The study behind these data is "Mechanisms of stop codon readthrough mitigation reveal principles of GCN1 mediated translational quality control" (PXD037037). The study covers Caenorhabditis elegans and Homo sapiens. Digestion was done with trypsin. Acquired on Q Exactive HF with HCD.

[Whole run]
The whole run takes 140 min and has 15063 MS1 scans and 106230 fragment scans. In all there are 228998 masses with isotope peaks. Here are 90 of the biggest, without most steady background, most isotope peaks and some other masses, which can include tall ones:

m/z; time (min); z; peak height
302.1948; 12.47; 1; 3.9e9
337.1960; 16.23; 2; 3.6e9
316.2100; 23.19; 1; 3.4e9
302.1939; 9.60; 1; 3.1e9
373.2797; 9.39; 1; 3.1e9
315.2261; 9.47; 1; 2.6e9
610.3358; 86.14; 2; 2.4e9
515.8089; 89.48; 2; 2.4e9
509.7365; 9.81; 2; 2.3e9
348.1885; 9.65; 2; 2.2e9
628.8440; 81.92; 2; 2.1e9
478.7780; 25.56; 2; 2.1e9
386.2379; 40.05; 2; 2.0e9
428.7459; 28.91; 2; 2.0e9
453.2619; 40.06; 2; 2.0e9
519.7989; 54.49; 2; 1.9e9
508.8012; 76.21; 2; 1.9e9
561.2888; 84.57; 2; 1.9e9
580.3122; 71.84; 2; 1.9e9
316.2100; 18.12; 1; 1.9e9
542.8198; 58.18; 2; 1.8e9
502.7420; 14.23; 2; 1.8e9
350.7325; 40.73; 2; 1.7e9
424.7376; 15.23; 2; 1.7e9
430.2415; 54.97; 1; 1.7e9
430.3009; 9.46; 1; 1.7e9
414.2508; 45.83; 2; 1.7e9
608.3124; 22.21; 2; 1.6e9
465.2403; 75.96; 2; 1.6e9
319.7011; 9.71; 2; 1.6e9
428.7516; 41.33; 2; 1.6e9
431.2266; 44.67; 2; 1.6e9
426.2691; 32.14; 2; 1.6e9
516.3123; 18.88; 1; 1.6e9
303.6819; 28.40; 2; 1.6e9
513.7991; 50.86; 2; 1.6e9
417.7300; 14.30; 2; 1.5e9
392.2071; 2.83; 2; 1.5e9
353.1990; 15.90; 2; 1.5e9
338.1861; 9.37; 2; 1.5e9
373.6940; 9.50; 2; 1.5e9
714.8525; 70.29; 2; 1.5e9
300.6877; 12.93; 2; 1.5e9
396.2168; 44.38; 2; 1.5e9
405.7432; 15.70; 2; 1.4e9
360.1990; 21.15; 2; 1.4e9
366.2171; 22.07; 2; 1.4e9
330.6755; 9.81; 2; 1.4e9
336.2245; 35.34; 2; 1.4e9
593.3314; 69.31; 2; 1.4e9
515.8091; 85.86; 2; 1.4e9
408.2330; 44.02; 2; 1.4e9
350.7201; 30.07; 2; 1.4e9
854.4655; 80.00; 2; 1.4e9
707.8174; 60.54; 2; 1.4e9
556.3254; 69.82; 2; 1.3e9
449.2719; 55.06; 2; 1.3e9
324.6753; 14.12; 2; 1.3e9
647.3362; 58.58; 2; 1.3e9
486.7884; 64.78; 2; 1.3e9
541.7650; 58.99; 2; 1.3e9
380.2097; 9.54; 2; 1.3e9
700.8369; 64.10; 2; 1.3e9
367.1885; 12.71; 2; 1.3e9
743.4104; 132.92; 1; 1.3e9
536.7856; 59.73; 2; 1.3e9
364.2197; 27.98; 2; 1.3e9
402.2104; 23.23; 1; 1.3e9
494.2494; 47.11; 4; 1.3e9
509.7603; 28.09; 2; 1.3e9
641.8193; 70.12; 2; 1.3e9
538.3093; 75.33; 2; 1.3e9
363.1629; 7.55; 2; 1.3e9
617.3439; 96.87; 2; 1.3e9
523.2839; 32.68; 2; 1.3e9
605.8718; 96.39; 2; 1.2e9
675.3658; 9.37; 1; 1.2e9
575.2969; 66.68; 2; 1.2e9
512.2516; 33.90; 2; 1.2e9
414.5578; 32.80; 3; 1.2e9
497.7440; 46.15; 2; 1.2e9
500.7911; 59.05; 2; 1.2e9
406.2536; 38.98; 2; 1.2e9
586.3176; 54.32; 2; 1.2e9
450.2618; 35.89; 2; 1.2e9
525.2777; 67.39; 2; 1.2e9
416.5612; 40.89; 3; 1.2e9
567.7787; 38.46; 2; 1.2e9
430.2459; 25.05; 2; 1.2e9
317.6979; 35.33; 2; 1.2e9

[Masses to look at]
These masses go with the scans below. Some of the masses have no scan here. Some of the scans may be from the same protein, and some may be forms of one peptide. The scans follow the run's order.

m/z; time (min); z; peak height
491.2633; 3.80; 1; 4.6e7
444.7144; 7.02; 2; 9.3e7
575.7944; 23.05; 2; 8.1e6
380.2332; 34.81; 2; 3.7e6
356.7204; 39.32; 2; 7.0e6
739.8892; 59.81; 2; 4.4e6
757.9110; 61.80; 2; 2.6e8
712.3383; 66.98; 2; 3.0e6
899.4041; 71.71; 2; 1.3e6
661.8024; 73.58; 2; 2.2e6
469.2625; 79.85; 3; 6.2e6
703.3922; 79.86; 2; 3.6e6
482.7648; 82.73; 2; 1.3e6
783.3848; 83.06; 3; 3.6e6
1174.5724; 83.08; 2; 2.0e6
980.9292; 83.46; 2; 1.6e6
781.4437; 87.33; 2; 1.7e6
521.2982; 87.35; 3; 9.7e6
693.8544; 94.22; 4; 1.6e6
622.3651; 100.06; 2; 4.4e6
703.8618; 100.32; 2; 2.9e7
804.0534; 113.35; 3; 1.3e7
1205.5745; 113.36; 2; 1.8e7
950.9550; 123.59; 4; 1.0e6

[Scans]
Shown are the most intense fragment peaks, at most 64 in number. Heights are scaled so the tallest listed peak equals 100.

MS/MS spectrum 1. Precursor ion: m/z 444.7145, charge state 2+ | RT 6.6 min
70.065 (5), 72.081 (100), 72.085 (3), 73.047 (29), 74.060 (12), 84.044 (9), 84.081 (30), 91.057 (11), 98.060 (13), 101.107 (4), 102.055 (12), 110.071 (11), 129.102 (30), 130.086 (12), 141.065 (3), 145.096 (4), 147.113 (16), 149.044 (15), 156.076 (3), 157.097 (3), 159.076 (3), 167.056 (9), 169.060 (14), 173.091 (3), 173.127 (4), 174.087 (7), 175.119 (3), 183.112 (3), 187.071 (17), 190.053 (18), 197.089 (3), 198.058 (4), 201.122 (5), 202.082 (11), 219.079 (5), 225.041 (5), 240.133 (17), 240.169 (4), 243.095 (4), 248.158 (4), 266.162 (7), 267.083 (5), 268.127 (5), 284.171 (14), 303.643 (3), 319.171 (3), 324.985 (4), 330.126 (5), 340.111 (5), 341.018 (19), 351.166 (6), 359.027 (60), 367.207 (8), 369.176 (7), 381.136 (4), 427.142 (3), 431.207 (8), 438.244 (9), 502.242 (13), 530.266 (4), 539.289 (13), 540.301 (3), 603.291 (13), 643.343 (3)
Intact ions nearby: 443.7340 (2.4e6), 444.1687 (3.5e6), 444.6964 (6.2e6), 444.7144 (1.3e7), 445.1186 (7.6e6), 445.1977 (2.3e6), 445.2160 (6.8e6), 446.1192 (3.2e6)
ID: EGVTAM(ox)HK (99%)
Identified fragments:
72.081 V immonium
74.060 T immonium
84.044 E-H2O immonium
84.081 K-NH3 immonium
101.107 K immonium
102.055 a1
110.071 H immonium
129.102 y1-H2O
130.086 y1-NH3
147.113 y1
159.076 a2
169.060 b2-H2O
187.071 b2
266.162 y2-H2O
268.127 b3-H2O
284.171 y2
367.207 y3-CH4SO
369.176 b4-H2O
431.207 y3
438.244 y4-CH4SO
502.242 y4
539.289 y5-CH4SO
603.291 y5

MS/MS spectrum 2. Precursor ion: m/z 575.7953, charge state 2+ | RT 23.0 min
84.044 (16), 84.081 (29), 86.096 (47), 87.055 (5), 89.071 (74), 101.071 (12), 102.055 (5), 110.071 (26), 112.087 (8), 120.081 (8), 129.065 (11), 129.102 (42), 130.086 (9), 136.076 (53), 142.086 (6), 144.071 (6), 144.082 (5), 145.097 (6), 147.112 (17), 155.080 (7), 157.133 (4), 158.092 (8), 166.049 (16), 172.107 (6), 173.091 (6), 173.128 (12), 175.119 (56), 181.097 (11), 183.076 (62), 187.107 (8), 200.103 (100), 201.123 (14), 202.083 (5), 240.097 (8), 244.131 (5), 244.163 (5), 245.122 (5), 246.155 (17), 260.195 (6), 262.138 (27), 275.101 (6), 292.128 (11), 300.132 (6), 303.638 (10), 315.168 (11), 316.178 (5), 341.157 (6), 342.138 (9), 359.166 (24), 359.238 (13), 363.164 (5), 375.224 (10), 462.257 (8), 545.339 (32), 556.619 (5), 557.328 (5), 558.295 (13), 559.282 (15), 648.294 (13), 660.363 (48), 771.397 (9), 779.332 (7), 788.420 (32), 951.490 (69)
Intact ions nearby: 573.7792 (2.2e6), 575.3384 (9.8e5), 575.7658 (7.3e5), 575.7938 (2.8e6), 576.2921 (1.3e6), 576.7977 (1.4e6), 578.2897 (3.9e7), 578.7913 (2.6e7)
ID: AQYQDK(cm)LAR (75%)
Identified fragments:
84.044 Q-NH3 immonium
86.096 L/I immonium
101.071 Q immonium
112.087 R-NH3 immonium
136.076 Y immonium
158.092 y1-NH3
172.107 a2
175.119 y1
183.076 b2-NH3
200.103 b2
246.155 y2
292.128 int QY
359.238 y3
363.164 b3
545.339 y4
660.363 y5
771.397 y6-NH3
788.420 y6
951.490 y7

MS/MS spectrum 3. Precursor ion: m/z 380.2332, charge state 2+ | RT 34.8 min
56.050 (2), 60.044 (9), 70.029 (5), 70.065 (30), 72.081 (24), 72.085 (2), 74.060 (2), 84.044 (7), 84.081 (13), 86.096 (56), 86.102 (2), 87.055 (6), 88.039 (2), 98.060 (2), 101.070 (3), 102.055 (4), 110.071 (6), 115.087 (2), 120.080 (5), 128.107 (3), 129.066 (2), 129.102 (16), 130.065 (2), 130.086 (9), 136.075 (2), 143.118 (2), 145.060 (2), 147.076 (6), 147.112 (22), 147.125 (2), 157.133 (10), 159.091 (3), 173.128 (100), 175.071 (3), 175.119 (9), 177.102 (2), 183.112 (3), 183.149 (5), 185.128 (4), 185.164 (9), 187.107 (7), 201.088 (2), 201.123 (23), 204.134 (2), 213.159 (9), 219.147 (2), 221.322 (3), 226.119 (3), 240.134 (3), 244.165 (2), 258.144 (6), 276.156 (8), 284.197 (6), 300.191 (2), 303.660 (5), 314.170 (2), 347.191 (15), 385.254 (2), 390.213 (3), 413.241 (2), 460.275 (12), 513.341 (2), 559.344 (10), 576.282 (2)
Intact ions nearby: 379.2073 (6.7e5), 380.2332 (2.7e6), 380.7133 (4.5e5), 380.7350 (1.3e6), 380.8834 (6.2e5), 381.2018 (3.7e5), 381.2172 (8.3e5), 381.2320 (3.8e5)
ID: SLVLAEK (98%)
Identified fragments:
60.044 a1
72.081 V immonium
84.044 E-H2O immonium
84.081 K-NH3 immonium
86.096 L/I immonium
102.055 E immonium
129.102 y1-H2O
130.086 y1-NH3
147.112 y1
157.133 int LA-CO
173.128 a2
183.112 b2-H2O
185.128 int LA
185.164 int LV-CO
201.088 int AE
201.123 b2
213.159 int LV
258.144 y2-H2O
276.156 y2
284.197 int VLA
300.191 b3
314.170 int LAE
347.191 y3
413.241 int VLAE
460.275 y4
559.344 y5

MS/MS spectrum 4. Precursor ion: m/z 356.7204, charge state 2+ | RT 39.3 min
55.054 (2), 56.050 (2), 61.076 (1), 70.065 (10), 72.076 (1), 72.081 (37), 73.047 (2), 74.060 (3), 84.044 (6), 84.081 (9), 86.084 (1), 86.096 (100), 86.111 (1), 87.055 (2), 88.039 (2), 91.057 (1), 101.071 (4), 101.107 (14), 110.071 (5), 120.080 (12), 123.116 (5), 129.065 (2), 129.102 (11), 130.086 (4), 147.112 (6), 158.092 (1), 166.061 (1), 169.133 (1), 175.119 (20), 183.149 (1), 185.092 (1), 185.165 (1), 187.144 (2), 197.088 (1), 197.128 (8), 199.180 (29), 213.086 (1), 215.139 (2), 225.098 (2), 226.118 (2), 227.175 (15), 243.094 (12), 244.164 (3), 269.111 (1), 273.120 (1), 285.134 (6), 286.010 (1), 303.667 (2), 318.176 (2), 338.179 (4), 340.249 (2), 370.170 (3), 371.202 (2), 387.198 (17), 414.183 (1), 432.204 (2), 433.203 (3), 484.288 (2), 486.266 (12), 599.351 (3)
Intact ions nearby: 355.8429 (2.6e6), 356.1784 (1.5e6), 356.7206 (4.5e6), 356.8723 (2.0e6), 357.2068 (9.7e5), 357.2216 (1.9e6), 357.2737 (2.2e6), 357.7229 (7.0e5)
ID: no confident match

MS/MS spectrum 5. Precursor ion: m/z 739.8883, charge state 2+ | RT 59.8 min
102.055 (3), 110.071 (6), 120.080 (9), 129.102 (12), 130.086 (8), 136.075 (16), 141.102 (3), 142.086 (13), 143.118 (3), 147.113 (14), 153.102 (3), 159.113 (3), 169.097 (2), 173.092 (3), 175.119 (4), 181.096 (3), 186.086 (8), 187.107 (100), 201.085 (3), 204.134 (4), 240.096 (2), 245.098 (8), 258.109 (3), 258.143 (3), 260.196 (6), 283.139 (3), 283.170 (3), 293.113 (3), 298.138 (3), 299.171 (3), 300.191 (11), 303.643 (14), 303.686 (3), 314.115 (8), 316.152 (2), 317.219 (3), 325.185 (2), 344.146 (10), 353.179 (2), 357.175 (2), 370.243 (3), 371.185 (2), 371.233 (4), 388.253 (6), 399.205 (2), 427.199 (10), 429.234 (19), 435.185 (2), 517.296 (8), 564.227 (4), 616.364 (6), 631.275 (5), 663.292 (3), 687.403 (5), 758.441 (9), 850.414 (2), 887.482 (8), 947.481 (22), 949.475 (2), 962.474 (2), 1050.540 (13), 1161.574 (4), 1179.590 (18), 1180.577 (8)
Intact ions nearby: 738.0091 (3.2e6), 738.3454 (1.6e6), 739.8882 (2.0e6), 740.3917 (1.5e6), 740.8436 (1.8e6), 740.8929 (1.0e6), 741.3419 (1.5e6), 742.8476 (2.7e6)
ID: LK(cm)EYEAAVEQLK (75%)
Identified fragments:
102.055 E immonium
129.102 y1-H2O
130.086 y1-NH3
136.075 Y immonium
147.113 y1
260.196 y2
300.191 b2
357.175 int VEQ
370.243 y3-H2O
388.253 y3
429.234 b3
435.185 int YEAA
517.296 y4
616.364 y5
687.403 y6
758.441 y7
887.482 y8
962.474 b8
1050.540 y9
1161.574 y10-H2O
1179.590 y10

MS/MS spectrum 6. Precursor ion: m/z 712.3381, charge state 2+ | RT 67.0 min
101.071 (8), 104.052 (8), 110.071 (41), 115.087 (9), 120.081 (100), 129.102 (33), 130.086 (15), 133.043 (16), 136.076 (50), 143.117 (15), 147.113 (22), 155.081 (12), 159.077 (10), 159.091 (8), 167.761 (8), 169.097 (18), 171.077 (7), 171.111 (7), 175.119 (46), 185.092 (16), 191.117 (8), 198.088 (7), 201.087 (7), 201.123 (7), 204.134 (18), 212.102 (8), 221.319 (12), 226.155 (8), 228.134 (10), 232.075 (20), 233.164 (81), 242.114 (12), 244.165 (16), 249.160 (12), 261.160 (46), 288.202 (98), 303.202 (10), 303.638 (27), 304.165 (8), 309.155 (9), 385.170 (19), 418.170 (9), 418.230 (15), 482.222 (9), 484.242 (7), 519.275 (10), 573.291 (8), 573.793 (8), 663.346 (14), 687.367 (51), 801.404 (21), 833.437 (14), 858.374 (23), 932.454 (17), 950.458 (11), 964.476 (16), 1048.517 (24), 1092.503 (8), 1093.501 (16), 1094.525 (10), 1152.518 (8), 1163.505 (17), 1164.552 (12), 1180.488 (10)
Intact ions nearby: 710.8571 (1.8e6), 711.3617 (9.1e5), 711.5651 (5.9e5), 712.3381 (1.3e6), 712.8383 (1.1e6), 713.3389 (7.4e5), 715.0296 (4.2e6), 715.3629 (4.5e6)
ID: LFAC(cam)MNPATDVGK (99%)
Identified fragments:
104.052 M immonium
120.081 F immonium
129.102 y1-H2O
130.086 y1-NH3
133.043 C(cam) immonium
147.113 y1
204.134 y2
233.164 a2
261.160 b2
303.202 y3
385.170 int PATD
418.230 y4
484.242 int PATDV
519.275 y5
573.291 y6-NH3
687.367 y7
801.404 y8
932.454 y9
1163.505 y11

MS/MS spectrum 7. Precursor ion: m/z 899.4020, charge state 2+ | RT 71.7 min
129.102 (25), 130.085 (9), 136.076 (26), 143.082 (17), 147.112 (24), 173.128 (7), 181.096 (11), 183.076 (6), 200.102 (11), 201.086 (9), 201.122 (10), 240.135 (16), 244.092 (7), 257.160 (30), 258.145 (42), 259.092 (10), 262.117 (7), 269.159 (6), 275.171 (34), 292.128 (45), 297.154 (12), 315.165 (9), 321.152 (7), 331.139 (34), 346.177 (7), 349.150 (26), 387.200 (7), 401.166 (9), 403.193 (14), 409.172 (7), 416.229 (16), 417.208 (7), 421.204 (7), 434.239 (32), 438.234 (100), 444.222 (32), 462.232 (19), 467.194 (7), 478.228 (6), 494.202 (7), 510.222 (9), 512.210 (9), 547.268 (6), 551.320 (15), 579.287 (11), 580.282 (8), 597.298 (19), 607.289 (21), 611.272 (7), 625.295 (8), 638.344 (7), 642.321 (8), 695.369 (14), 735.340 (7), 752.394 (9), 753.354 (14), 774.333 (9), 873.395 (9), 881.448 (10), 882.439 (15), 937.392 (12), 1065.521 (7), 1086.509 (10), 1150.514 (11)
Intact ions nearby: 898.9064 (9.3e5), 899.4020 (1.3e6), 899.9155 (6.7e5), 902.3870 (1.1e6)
ID: AAEEFVNVYYTTM(ox)DK isolated at M+1 (99%)
Identified fragments:
129.102 y1-H2O
130.085 y1-NH3
136.076 Y immonium
143.082 b2
147.112 y1
401.166 b4
409.172 y3
510.222 y4
547.268 y5-CH4SO
611.272 y5
625.295 y10++
774.333 y6
873.395 y7-CH4SO
937.392 y7
1086.509 y9-CH4SO
1150.514 y9

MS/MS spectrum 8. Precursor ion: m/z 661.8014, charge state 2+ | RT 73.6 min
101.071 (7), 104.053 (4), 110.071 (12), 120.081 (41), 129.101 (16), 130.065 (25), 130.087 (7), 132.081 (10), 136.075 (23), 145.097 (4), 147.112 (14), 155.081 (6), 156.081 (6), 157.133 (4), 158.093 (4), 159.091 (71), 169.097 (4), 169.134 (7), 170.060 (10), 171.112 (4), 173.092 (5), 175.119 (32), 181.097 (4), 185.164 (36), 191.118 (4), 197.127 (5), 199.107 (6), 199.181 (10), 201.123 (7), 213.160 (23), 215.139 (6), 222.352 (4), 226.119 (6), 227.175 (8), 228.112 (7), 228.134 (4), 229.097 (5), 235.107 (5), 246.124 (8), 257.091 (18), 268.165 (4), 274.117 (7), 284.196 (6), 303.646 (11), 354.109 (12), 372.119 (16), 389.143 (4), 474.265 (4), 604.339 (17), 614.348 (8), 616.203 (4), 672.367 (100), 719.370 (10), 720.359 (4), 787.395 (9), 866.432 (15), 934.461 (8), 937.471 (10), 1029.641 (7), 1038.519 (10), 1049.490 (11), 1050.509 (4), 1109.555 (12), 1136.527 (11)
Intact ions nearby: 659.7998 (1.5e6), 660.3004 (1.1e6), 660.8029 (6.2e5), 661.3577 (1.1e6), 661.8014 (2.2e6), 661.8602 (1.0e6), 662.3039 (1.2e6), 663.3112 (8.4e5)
ID: WSN(deam)FDPTGLER (99%)
Identified fragments:
120.081 F immonium
158.093 y1-NH3
159.091 W immonium
171.112 int GL
175.119 y1
181.097 int PT-H2O
199.107 int PT
246.124 a2
274.117 b2
372.119 b3-NH3
389.143 b3
474.265 y4
672.367 y6
787.395 y7
934.461 y8
1049.490 y9
1136.527 y10

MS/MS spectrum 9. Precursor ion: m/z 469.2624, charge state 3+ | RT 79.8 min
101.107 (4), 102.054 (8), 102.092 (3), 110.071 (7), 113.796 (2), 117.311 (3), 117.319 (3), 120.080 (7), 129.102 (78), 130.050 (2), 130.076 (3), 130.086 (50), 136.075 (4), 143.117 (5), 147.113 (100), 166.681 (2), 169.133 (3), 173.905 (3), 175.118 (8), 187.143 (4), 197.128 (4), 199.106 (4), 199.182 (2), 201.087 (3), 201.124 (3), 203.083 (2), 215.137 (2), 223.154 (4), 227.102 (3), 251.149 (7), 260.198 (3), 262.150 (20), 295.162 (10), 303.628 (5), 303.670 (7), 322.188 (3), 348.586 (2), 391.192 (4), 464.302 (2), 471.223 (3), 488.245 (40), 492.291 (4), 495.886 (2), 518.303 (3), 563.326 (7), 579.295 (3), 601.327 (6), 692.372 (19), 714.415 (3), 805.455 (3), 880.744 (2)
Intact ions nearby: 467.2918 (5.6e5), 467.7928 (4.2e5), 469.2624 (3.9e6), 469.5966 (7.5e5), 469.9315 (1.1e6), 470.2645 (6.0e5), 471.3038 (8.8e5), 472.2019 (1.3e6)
ID: HLAGLAELLPESR (99%)
Identified fragments:
102.054 E immonium
110.071 H immonium
175.118 y1
223.154 a2
251.149 b2
262.150 y2
322.188 b3
391.192 y3
471.223 y4-NH3
488.245 y4
492.291 b5
563.326 b6
601.327 y5
692.372 b7
714.415 y6
805.455 b8

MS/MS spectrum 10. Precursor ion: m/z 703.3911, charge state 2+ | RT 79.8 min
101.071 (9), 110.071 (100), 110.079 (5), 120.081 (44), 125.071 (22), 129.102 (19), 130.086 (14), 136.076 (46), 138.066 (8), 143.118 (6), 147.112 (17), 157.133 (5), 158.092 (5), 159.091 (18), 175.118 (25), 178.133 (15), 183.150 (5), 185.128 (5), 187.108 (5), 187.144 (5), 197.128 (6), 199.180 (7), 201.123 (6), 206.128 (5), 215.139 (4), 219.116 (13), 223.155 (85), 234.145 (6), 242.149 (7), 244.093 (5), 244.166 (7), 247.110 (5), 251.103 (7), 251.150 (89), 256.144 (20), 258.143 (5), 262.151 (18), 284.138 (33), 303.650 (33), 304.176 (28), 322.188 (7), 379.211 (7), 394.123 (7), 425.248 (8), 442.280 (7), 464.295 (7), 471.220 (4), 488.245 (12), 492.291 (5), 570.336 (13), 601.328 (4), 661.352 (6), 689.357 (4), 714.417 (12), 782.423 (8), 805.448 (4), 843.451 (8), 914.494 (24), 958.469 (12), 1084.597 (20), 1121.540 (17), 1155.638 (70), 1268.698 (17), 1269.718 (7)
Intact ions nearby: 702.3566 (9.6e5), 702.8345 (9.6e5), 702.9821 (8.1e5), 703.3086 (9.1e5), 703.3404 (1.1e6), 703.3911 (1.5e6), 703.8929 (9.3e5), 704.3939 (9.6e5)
The same neutral mass as scan 9, in a different charge state and at about the same time. The peaks in common include that scan's b3, b5, b8, y1, y2, y4, y5 and y6.
ID: HLAGLAELLPESR (99%)
Identified fragments:
110.071 H immonium
157.133 int LA-CO
158.092 y1-NH3
175.118 y1
185.128 int LA
223.155 a2
242.149 int LAG
251.150 b2
262.151 y2
304.176 b3-H2O
322.188 b3
379.211 b4
464.295 a5
471.220 y4-NH3
488.245 y4
492.291 b5
601.328 y5
714.417 y6
805.448 b8
843.451 y7
914.494 y8
1084.597 y10
1155.638 y11

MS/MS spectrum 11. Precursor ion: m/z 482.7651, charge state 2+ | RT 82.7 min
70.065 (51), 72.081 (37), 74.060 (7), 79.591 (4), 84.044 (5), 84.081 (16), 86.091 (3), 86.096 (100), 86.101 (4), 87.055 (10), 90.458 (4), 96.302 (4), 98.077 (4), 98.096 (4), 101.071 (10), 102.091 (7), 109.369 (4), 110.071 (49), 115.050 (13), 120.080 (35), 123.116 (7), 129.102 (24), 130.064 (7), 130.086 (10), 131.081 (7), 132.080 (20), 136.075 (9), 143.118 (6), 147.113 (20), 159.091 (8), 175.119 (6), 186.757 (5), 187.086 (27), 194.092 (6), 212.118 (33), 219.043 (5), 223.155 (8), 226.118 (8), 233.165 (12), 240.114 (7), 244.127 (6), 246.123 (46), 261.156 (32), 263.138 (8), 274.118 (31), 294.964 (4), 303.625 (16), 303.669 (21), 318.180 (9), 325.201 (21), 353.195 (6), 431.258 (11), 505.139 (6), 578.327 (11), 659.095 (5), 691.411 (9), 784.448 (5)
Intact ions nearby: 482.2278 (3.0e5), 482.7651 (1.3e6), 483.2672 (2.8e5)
ID: SWLFGINK (95%)
Identified fragments:
84.081 K-NH3 immonium
86.096 L/I immonium
87.055 N immonium
120.080 F immonium
129.102 y1-H2O
130.086 y1-NH3
147.113 y1
159.091 W immonium
244.127 y2-NH3
246.123 a2
261.156 y2
274.118 b2
318.180 int LFG
431.258 y4
578.327 y5
691.411 y6

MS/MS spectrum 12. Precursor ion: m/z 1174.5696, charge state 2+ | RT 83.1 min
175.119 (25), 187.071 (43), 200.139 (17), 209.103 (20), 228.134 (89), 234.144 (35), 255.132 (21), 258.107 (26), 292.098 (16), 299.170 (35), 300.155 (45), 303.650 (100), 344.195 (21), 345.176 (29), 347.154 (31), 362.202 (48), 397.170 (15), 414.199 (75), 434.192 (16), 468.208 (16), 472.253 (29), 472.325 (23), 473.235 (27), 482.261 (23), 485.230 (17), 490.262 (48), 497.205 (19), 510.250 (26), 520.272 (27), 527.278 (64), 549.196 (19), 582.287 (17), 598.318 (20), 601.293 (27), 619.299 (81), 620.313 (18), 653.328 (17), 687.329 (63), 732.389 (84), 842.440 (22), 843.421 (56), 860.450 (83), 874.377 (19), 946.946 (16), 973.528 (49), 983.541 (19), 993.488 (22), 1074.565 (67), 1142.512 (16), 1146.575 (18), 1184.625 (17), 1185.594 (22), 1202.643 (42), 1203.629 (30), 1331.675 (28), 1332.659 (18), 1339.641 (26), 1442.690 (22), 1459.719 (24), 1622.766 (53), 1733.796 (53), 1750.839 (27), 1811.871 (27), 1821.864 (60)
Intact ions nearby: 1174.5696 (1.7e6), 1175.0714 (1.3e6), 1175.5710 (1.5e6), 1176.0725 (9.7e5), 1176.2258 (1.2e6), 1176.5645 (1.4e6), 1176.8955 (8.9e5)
ID: DALNLAQM(diox)QEQTLQLEQQSK (90%)
Identified fragments:
187.071 b2
200.139 int LN-CO
228.134 int LN
234.144 y2
258.107 int QE
292.098 int QM(diox)
299.170 int ALN
300.155 b3
344.195 y3-H2O
345.176 y3-NH3
362.202 y3
397.170 b4-NH3
414.199 b4
472.253 y4-H2O
473.235 y4-NH3
490.262 y4
510.250 b5-NH3
527.278 b5
549.196 int QM(diox)QE
598.318 b6
601.293 y5-H2O
619.299 y5
732.389 y6
842.440 y7-H2O
843.421 y7-NH3
860.450 y7
973.528 y8
1074.565 y9
1184.625 y10-H2O
1185.594 y10-NH3
1202.643 y10
1331.675 y11
1442.690 y12-NH3
1459.719 y12
1622.766 y13
1733.796 y14-NH3
1750.839 y14
1821.864 y15

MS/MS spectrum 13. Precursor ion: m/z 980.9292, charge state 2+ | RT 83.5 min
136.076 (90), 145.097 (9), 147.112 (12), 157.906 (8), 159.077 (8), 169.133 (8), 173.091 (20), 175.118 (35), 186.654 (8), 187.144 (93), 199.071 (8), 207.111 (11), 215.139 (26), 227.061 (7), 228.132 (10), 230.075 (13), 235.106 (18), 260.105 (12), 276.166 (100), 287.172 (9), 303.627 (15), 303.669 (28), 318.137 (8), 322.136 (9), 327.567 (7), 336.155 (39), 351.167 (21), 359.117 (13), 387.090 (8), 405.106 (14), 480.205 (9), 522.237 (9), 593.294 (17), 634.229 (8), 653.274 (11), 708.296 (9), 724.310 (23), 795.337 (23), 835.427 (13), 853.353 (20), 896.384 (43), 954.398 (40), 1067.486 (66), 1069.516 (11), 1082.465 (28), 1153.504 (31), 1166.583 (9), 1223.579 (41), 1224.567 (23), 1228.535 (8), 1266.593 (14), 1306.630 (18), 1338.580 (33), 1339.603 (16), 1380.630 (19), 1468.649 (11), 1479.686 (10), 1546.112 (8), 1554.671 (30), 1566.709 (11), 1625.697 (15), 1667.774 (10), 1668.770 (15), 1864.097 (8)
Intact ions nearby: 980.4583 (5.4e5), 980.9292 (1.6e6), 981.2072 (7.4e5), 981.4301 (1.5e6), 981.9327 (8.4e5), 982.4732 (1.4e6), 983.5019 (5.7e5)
ID: TAYASEDGVLTEAMMDTR (99%)
Identified fragments:
136.076 Y immonium
145.097 a2
159.077 int AS
173.091 b2
175.118 y1
187.144 int LT-CO
207.111 int AY-CO
215.139 int LT
235.106 int AY
276.166 y2
322.136 int YAS
336.155 b3
522.237 y4
653.274 y5
724.310 y6
853.353 y7
954.398 y8
1067.486 y9
1223.579 y11
1554.671 y14
1625.697 y15

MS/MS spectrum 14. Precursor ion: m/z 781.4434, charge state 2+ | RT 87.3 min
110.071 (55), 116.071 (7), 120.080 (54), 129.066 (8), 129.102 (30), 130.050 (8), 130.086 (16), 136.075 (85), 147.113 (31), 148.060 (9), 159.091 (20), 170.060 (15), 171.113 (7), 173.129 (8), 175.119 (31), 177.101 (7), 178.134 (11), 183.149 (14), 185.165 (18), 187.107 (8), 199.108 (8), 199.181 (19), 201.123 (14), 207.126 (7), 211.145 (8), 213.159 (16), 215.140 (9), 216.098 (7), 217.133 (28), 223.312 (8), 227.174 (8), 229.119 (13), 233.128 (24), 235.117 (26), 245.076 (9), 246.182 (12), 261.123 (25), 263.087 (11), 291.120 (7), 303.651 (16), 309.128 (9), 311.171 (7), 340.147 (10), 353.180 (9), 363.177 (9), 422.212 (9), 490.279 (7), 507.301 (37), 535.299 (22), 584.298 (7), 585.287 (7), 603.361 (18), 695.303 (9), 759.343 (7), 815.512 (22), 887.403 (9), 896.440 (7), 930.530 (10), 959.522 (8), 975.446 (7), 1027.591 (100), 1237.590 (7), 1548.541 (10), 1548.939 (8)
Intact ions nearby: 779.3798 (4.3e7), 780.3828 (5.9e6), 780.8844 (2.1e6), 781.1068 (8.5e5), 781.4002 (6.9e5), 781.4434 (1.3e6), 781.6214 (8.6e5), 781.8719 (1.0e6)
ID: LIGNHPDVLPFALR (90%)
Identified fragments:
110.071 H immonium
120.080 F immonium
175.119 y1
199.181 a2
227.174 b2
309.128 int GNH
422.212 int IGNH
507.301 a5
535.299 b5
603.361 y5
815.512 y7
930.530 y8
959.522 b9
1027.591 y9

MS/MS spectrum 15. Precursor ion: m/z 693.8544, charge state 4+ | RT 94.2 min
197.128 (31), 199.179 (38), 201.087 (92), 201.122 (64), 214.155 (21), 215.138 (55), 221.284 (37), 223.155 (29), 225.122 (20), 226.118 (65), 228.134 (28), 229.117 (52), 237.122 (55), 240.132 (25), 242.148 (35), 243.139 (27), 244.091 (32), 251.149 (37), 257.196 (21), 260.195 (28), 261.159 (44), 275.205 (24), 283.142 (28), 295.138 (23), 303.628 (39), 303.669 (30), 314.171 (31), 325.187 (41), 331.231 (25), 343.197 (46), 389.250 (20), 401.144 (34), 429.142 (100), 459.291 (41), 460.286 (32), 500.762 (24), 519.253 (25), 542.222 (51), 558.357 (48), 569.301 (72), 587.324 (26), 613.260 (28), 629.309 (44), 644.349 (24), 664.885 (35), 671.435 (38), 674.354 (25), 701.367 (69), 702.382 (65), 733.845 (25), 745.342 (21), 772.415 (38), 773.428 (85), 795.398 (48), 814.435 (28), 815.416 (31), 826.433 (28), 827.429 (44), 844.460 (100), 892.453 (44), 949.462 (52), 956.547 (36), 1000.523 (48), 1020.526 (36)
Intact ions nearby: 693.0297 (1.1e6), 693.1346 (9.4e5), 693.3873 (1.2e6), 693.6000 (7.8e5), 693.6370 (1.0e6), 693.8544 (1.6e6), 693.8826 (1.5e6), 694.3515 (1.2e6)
ID: LTQLASGHSHGTFEWVDSM(ox)LVQALK isolated at M+1 (90%)
Identified fragments:
197.128 b2-H2O
215.138 b2
260.195 y2
325.187 b3-H2O
331.231 y3
343.197 b3
459.291 y4
558.357 y5
644.349 y11-H2O++
671.435 y6
733.845 b14++
1020.526 y9

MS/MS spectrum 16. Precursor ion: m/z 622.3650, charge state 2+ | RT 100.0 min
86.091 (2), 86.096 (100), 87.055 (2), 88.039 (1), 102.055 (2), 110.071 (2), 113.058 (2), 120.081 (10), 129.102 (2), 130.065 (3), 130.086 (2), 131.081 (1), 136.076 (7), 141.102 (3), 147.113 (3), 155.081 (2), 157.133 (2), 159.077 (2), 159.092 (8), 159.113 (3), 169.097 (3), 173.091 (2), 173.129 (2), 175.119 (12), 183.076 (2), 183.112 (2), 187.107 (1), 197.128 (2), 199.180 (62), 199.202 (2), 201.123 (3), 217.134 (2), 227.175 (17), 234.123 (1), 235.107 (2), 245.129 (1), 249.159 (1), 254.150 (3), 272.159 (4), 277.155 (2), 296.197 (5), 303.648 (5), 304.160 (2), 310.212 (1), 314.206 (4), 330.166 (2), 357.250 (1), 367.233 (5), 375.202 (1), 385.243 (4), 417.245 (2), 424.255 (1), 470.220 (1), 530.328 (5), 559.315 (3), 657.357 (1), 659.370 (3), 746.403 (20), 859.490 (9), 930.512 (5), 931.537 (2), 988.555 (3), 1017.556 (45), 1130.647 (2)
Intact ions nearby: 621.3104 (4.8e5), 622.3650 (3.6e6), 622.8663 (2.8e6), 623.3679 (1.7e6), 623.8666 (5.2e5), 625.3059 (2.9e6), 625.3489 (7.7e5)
ID: IISAISELLER (99%)
Identified fragments:
86.096 L/I immonium
102.055 E immonium
131.081 int SA-CO
159.077 int SA
173.129 int IS-CO
175.119 y1
183.112 int IS-H2O
199.180 a2
201.123 int IS
227.175 b2
254.150 int ISA-H2O
272.159 int ISA
296.197 b3-H2O
304.160 y2
314.206 b3
330.166 int ISE
357.250 a4
367.233 b4-H2O
385.243 b4
417.245 y3
530.328 y4
659.370 y5
746.403 y6
859.490 y7
1017.556 y9
1130.647 y10

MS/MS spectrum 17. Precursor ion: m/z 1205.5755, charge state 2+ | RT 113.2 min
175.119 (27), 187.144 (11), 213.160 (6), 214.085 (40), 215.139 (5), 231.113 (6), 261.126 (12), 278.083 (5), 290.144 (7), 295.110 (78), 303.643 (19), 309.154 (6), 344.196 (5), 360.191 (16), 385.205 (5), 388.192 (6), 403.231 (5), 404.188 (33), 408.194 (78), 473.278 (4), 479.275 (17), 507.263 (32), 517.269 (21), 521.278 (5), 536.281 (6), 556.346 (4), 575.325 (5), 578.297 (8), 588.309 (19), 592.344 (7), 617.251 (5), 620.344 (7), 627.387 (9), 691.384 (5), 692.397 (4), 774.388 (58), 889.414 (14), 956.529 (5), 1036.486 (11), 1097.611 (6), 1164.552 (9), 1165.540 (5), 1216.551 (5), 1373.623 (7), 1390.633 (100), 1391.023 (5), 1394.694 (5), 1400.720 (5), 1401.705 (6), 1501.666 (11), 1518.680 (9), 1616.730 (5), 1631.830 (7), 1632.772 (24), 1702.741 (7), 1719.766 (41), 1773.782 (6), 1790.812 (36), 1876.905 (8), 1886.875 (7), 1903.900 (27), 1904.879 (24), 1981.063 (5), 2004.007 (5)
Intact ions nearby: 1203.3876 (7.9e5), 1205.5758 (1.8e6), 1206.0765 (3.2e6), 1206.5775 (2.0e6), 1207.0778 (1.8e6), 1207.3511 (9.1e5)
ID: FM(ox)LVLASNQPEQFDWAINDR (99%)
Identified fragments:
175.119 y1
213.160 int LV
231.113 b2-CH4SO
261.126 int M(ox)L
290.144 y2
295.110 b2
344.196 b3-CH4SO
404.188 y3
408.194 b3
473.278 int M(ox)LVL
507.263 b4
517.269 y4
556.346 b5-CH4SO
588.309 y5
617.251 int PEQFD
620.344 b5
627.387 b6-CH4SO
691.384 b6
774.388 y6
889.414 y7
1036.486 y8
1164.552 y9
1373.623 y11-NH3
1390.633 y11
1501.666 y12-NH3
1518.680 y12
1702.741 y14-NH3
1719.766 y14
1773.782 y15-NH3
1790.812 y15
1886.875 y16-NH3
1903.900 y16

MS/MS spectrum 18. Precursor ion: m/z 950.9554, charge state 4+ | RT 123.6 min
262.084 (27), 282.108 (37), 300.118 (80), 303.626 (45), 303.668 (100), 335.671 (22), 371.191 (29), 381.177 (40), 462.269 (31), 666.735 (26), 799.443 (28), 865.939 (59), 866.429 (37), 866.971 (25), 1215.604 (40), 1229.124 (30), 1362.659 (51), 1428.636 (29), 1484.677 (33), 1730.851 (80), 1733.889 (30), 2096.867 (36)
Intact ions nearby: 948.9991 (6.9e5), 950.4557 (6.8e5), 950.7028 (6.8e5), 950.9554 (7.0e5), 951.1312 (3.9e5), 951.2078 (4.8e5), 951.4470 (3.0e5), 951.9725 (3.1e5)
ID: AHETWGDSILGM(ox)GLWPDSVPSALFATEDSHLSTVR isolated at M+2 (55%)
Identified fragments:
262.084 int GM(ox)G
282.108 int PDS-H2O
300.118 int PDS
371.191 int SVPS
462.269 y4
799.443 y7
865.939 y16++
1215.604 y11
1362.659 y12
1484.677 b14
1730.851 y16

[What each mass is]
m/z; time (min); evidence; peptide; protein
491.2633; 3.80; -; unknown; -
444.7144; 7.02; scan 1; EGVTAM(ox)HK; ATAD3A (or a close relative)
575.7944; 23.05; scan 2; AQYQDK(cm)LAR (uncertain); ATAD3A (or a close relative), if the peptide is right
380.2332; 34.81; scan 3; SLVLAEK; MDN1
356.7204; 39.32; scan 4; unknown; -
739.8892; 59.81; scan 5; LK(cm)EYEAAVEQLK (uncertain); ATAD3A (or a close relative), if the peptide is right
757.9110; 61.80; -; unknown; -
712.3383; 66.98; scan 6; LFAC(cam)MNPATDVGK; MDN1
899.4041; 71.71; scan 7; AAEEFVNVYYTTM(ox)DK isolated at M+1; NXT1
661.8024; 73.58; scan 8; WSN(deam)FDPTGLER; ATAD3A (or a close relative)
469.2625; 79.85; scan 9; HLAGLAELLPESR; MDN1
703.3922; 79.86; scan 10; HLAGLAELLPESR; MDN1
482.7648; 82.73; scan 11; SWLFGINK; ATAD3A
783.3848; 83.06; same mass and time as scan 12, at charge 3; DALNLAQM(diox)QEQTLQLEQQSK; ATAD3A (or a close relative)
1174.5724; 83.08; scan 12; DALNLAQM(diox)QEQTLQLEQQSK; ATAD3A (or a close relative)
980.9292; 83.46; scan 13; TAYASEDGVLTEAMMDTR; ATAD3A
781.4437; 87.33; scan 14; LIGNHPDVLPFALR; MDN1
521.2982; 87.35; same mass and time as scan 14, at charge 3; LIGNHPDVLPFALR; MDN1
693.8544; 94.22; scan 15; LTQLASGHSHGTFEWVDSM(ox)LVQALK isolated at M+1; MDN1
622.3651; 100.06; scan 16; IISAISELLER; MDN1
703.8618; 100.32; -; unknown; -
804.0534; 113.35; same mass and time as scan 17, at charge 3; FM(ox)LVLASNQPEQFDWAINDR; ATAD3A
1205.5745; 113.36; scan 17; FM(ox)LVLASNQPEQFDWAINDR; ATAD3A
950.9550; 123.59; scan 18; AHETWGDSILGM(ox)GLWPDSVPSALFATEDSHLSTVR isolated at M+2 (uncertain); MDN1, if the peptide is right

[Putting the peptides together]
- Scans 1, 8, 11, 12, 13 and 17: 6 peptides of ATPase family AAA domain-containing protein 3A (ATAD3A, Q9NVI7, Homo sapiens). These scans cover residues 2-9, 47-57, 73-92, 387-394, 447-466 and 540-557 of its 586 residues. 3 of the peptides could also come from a close relative. Scans 2 and 5 may belong here too.
- Scans 3, 6, 9, 10, 14, 15 and 16: 6 peptides of Midasin (MDN1, Q9NU22, Homo sapiens). These scans cover residues 101-114, 879-891, 1490-1496, 2210-2234, 3142-3154 and 4574-4584 of its 5596 residues. Scan 18 may belong here too.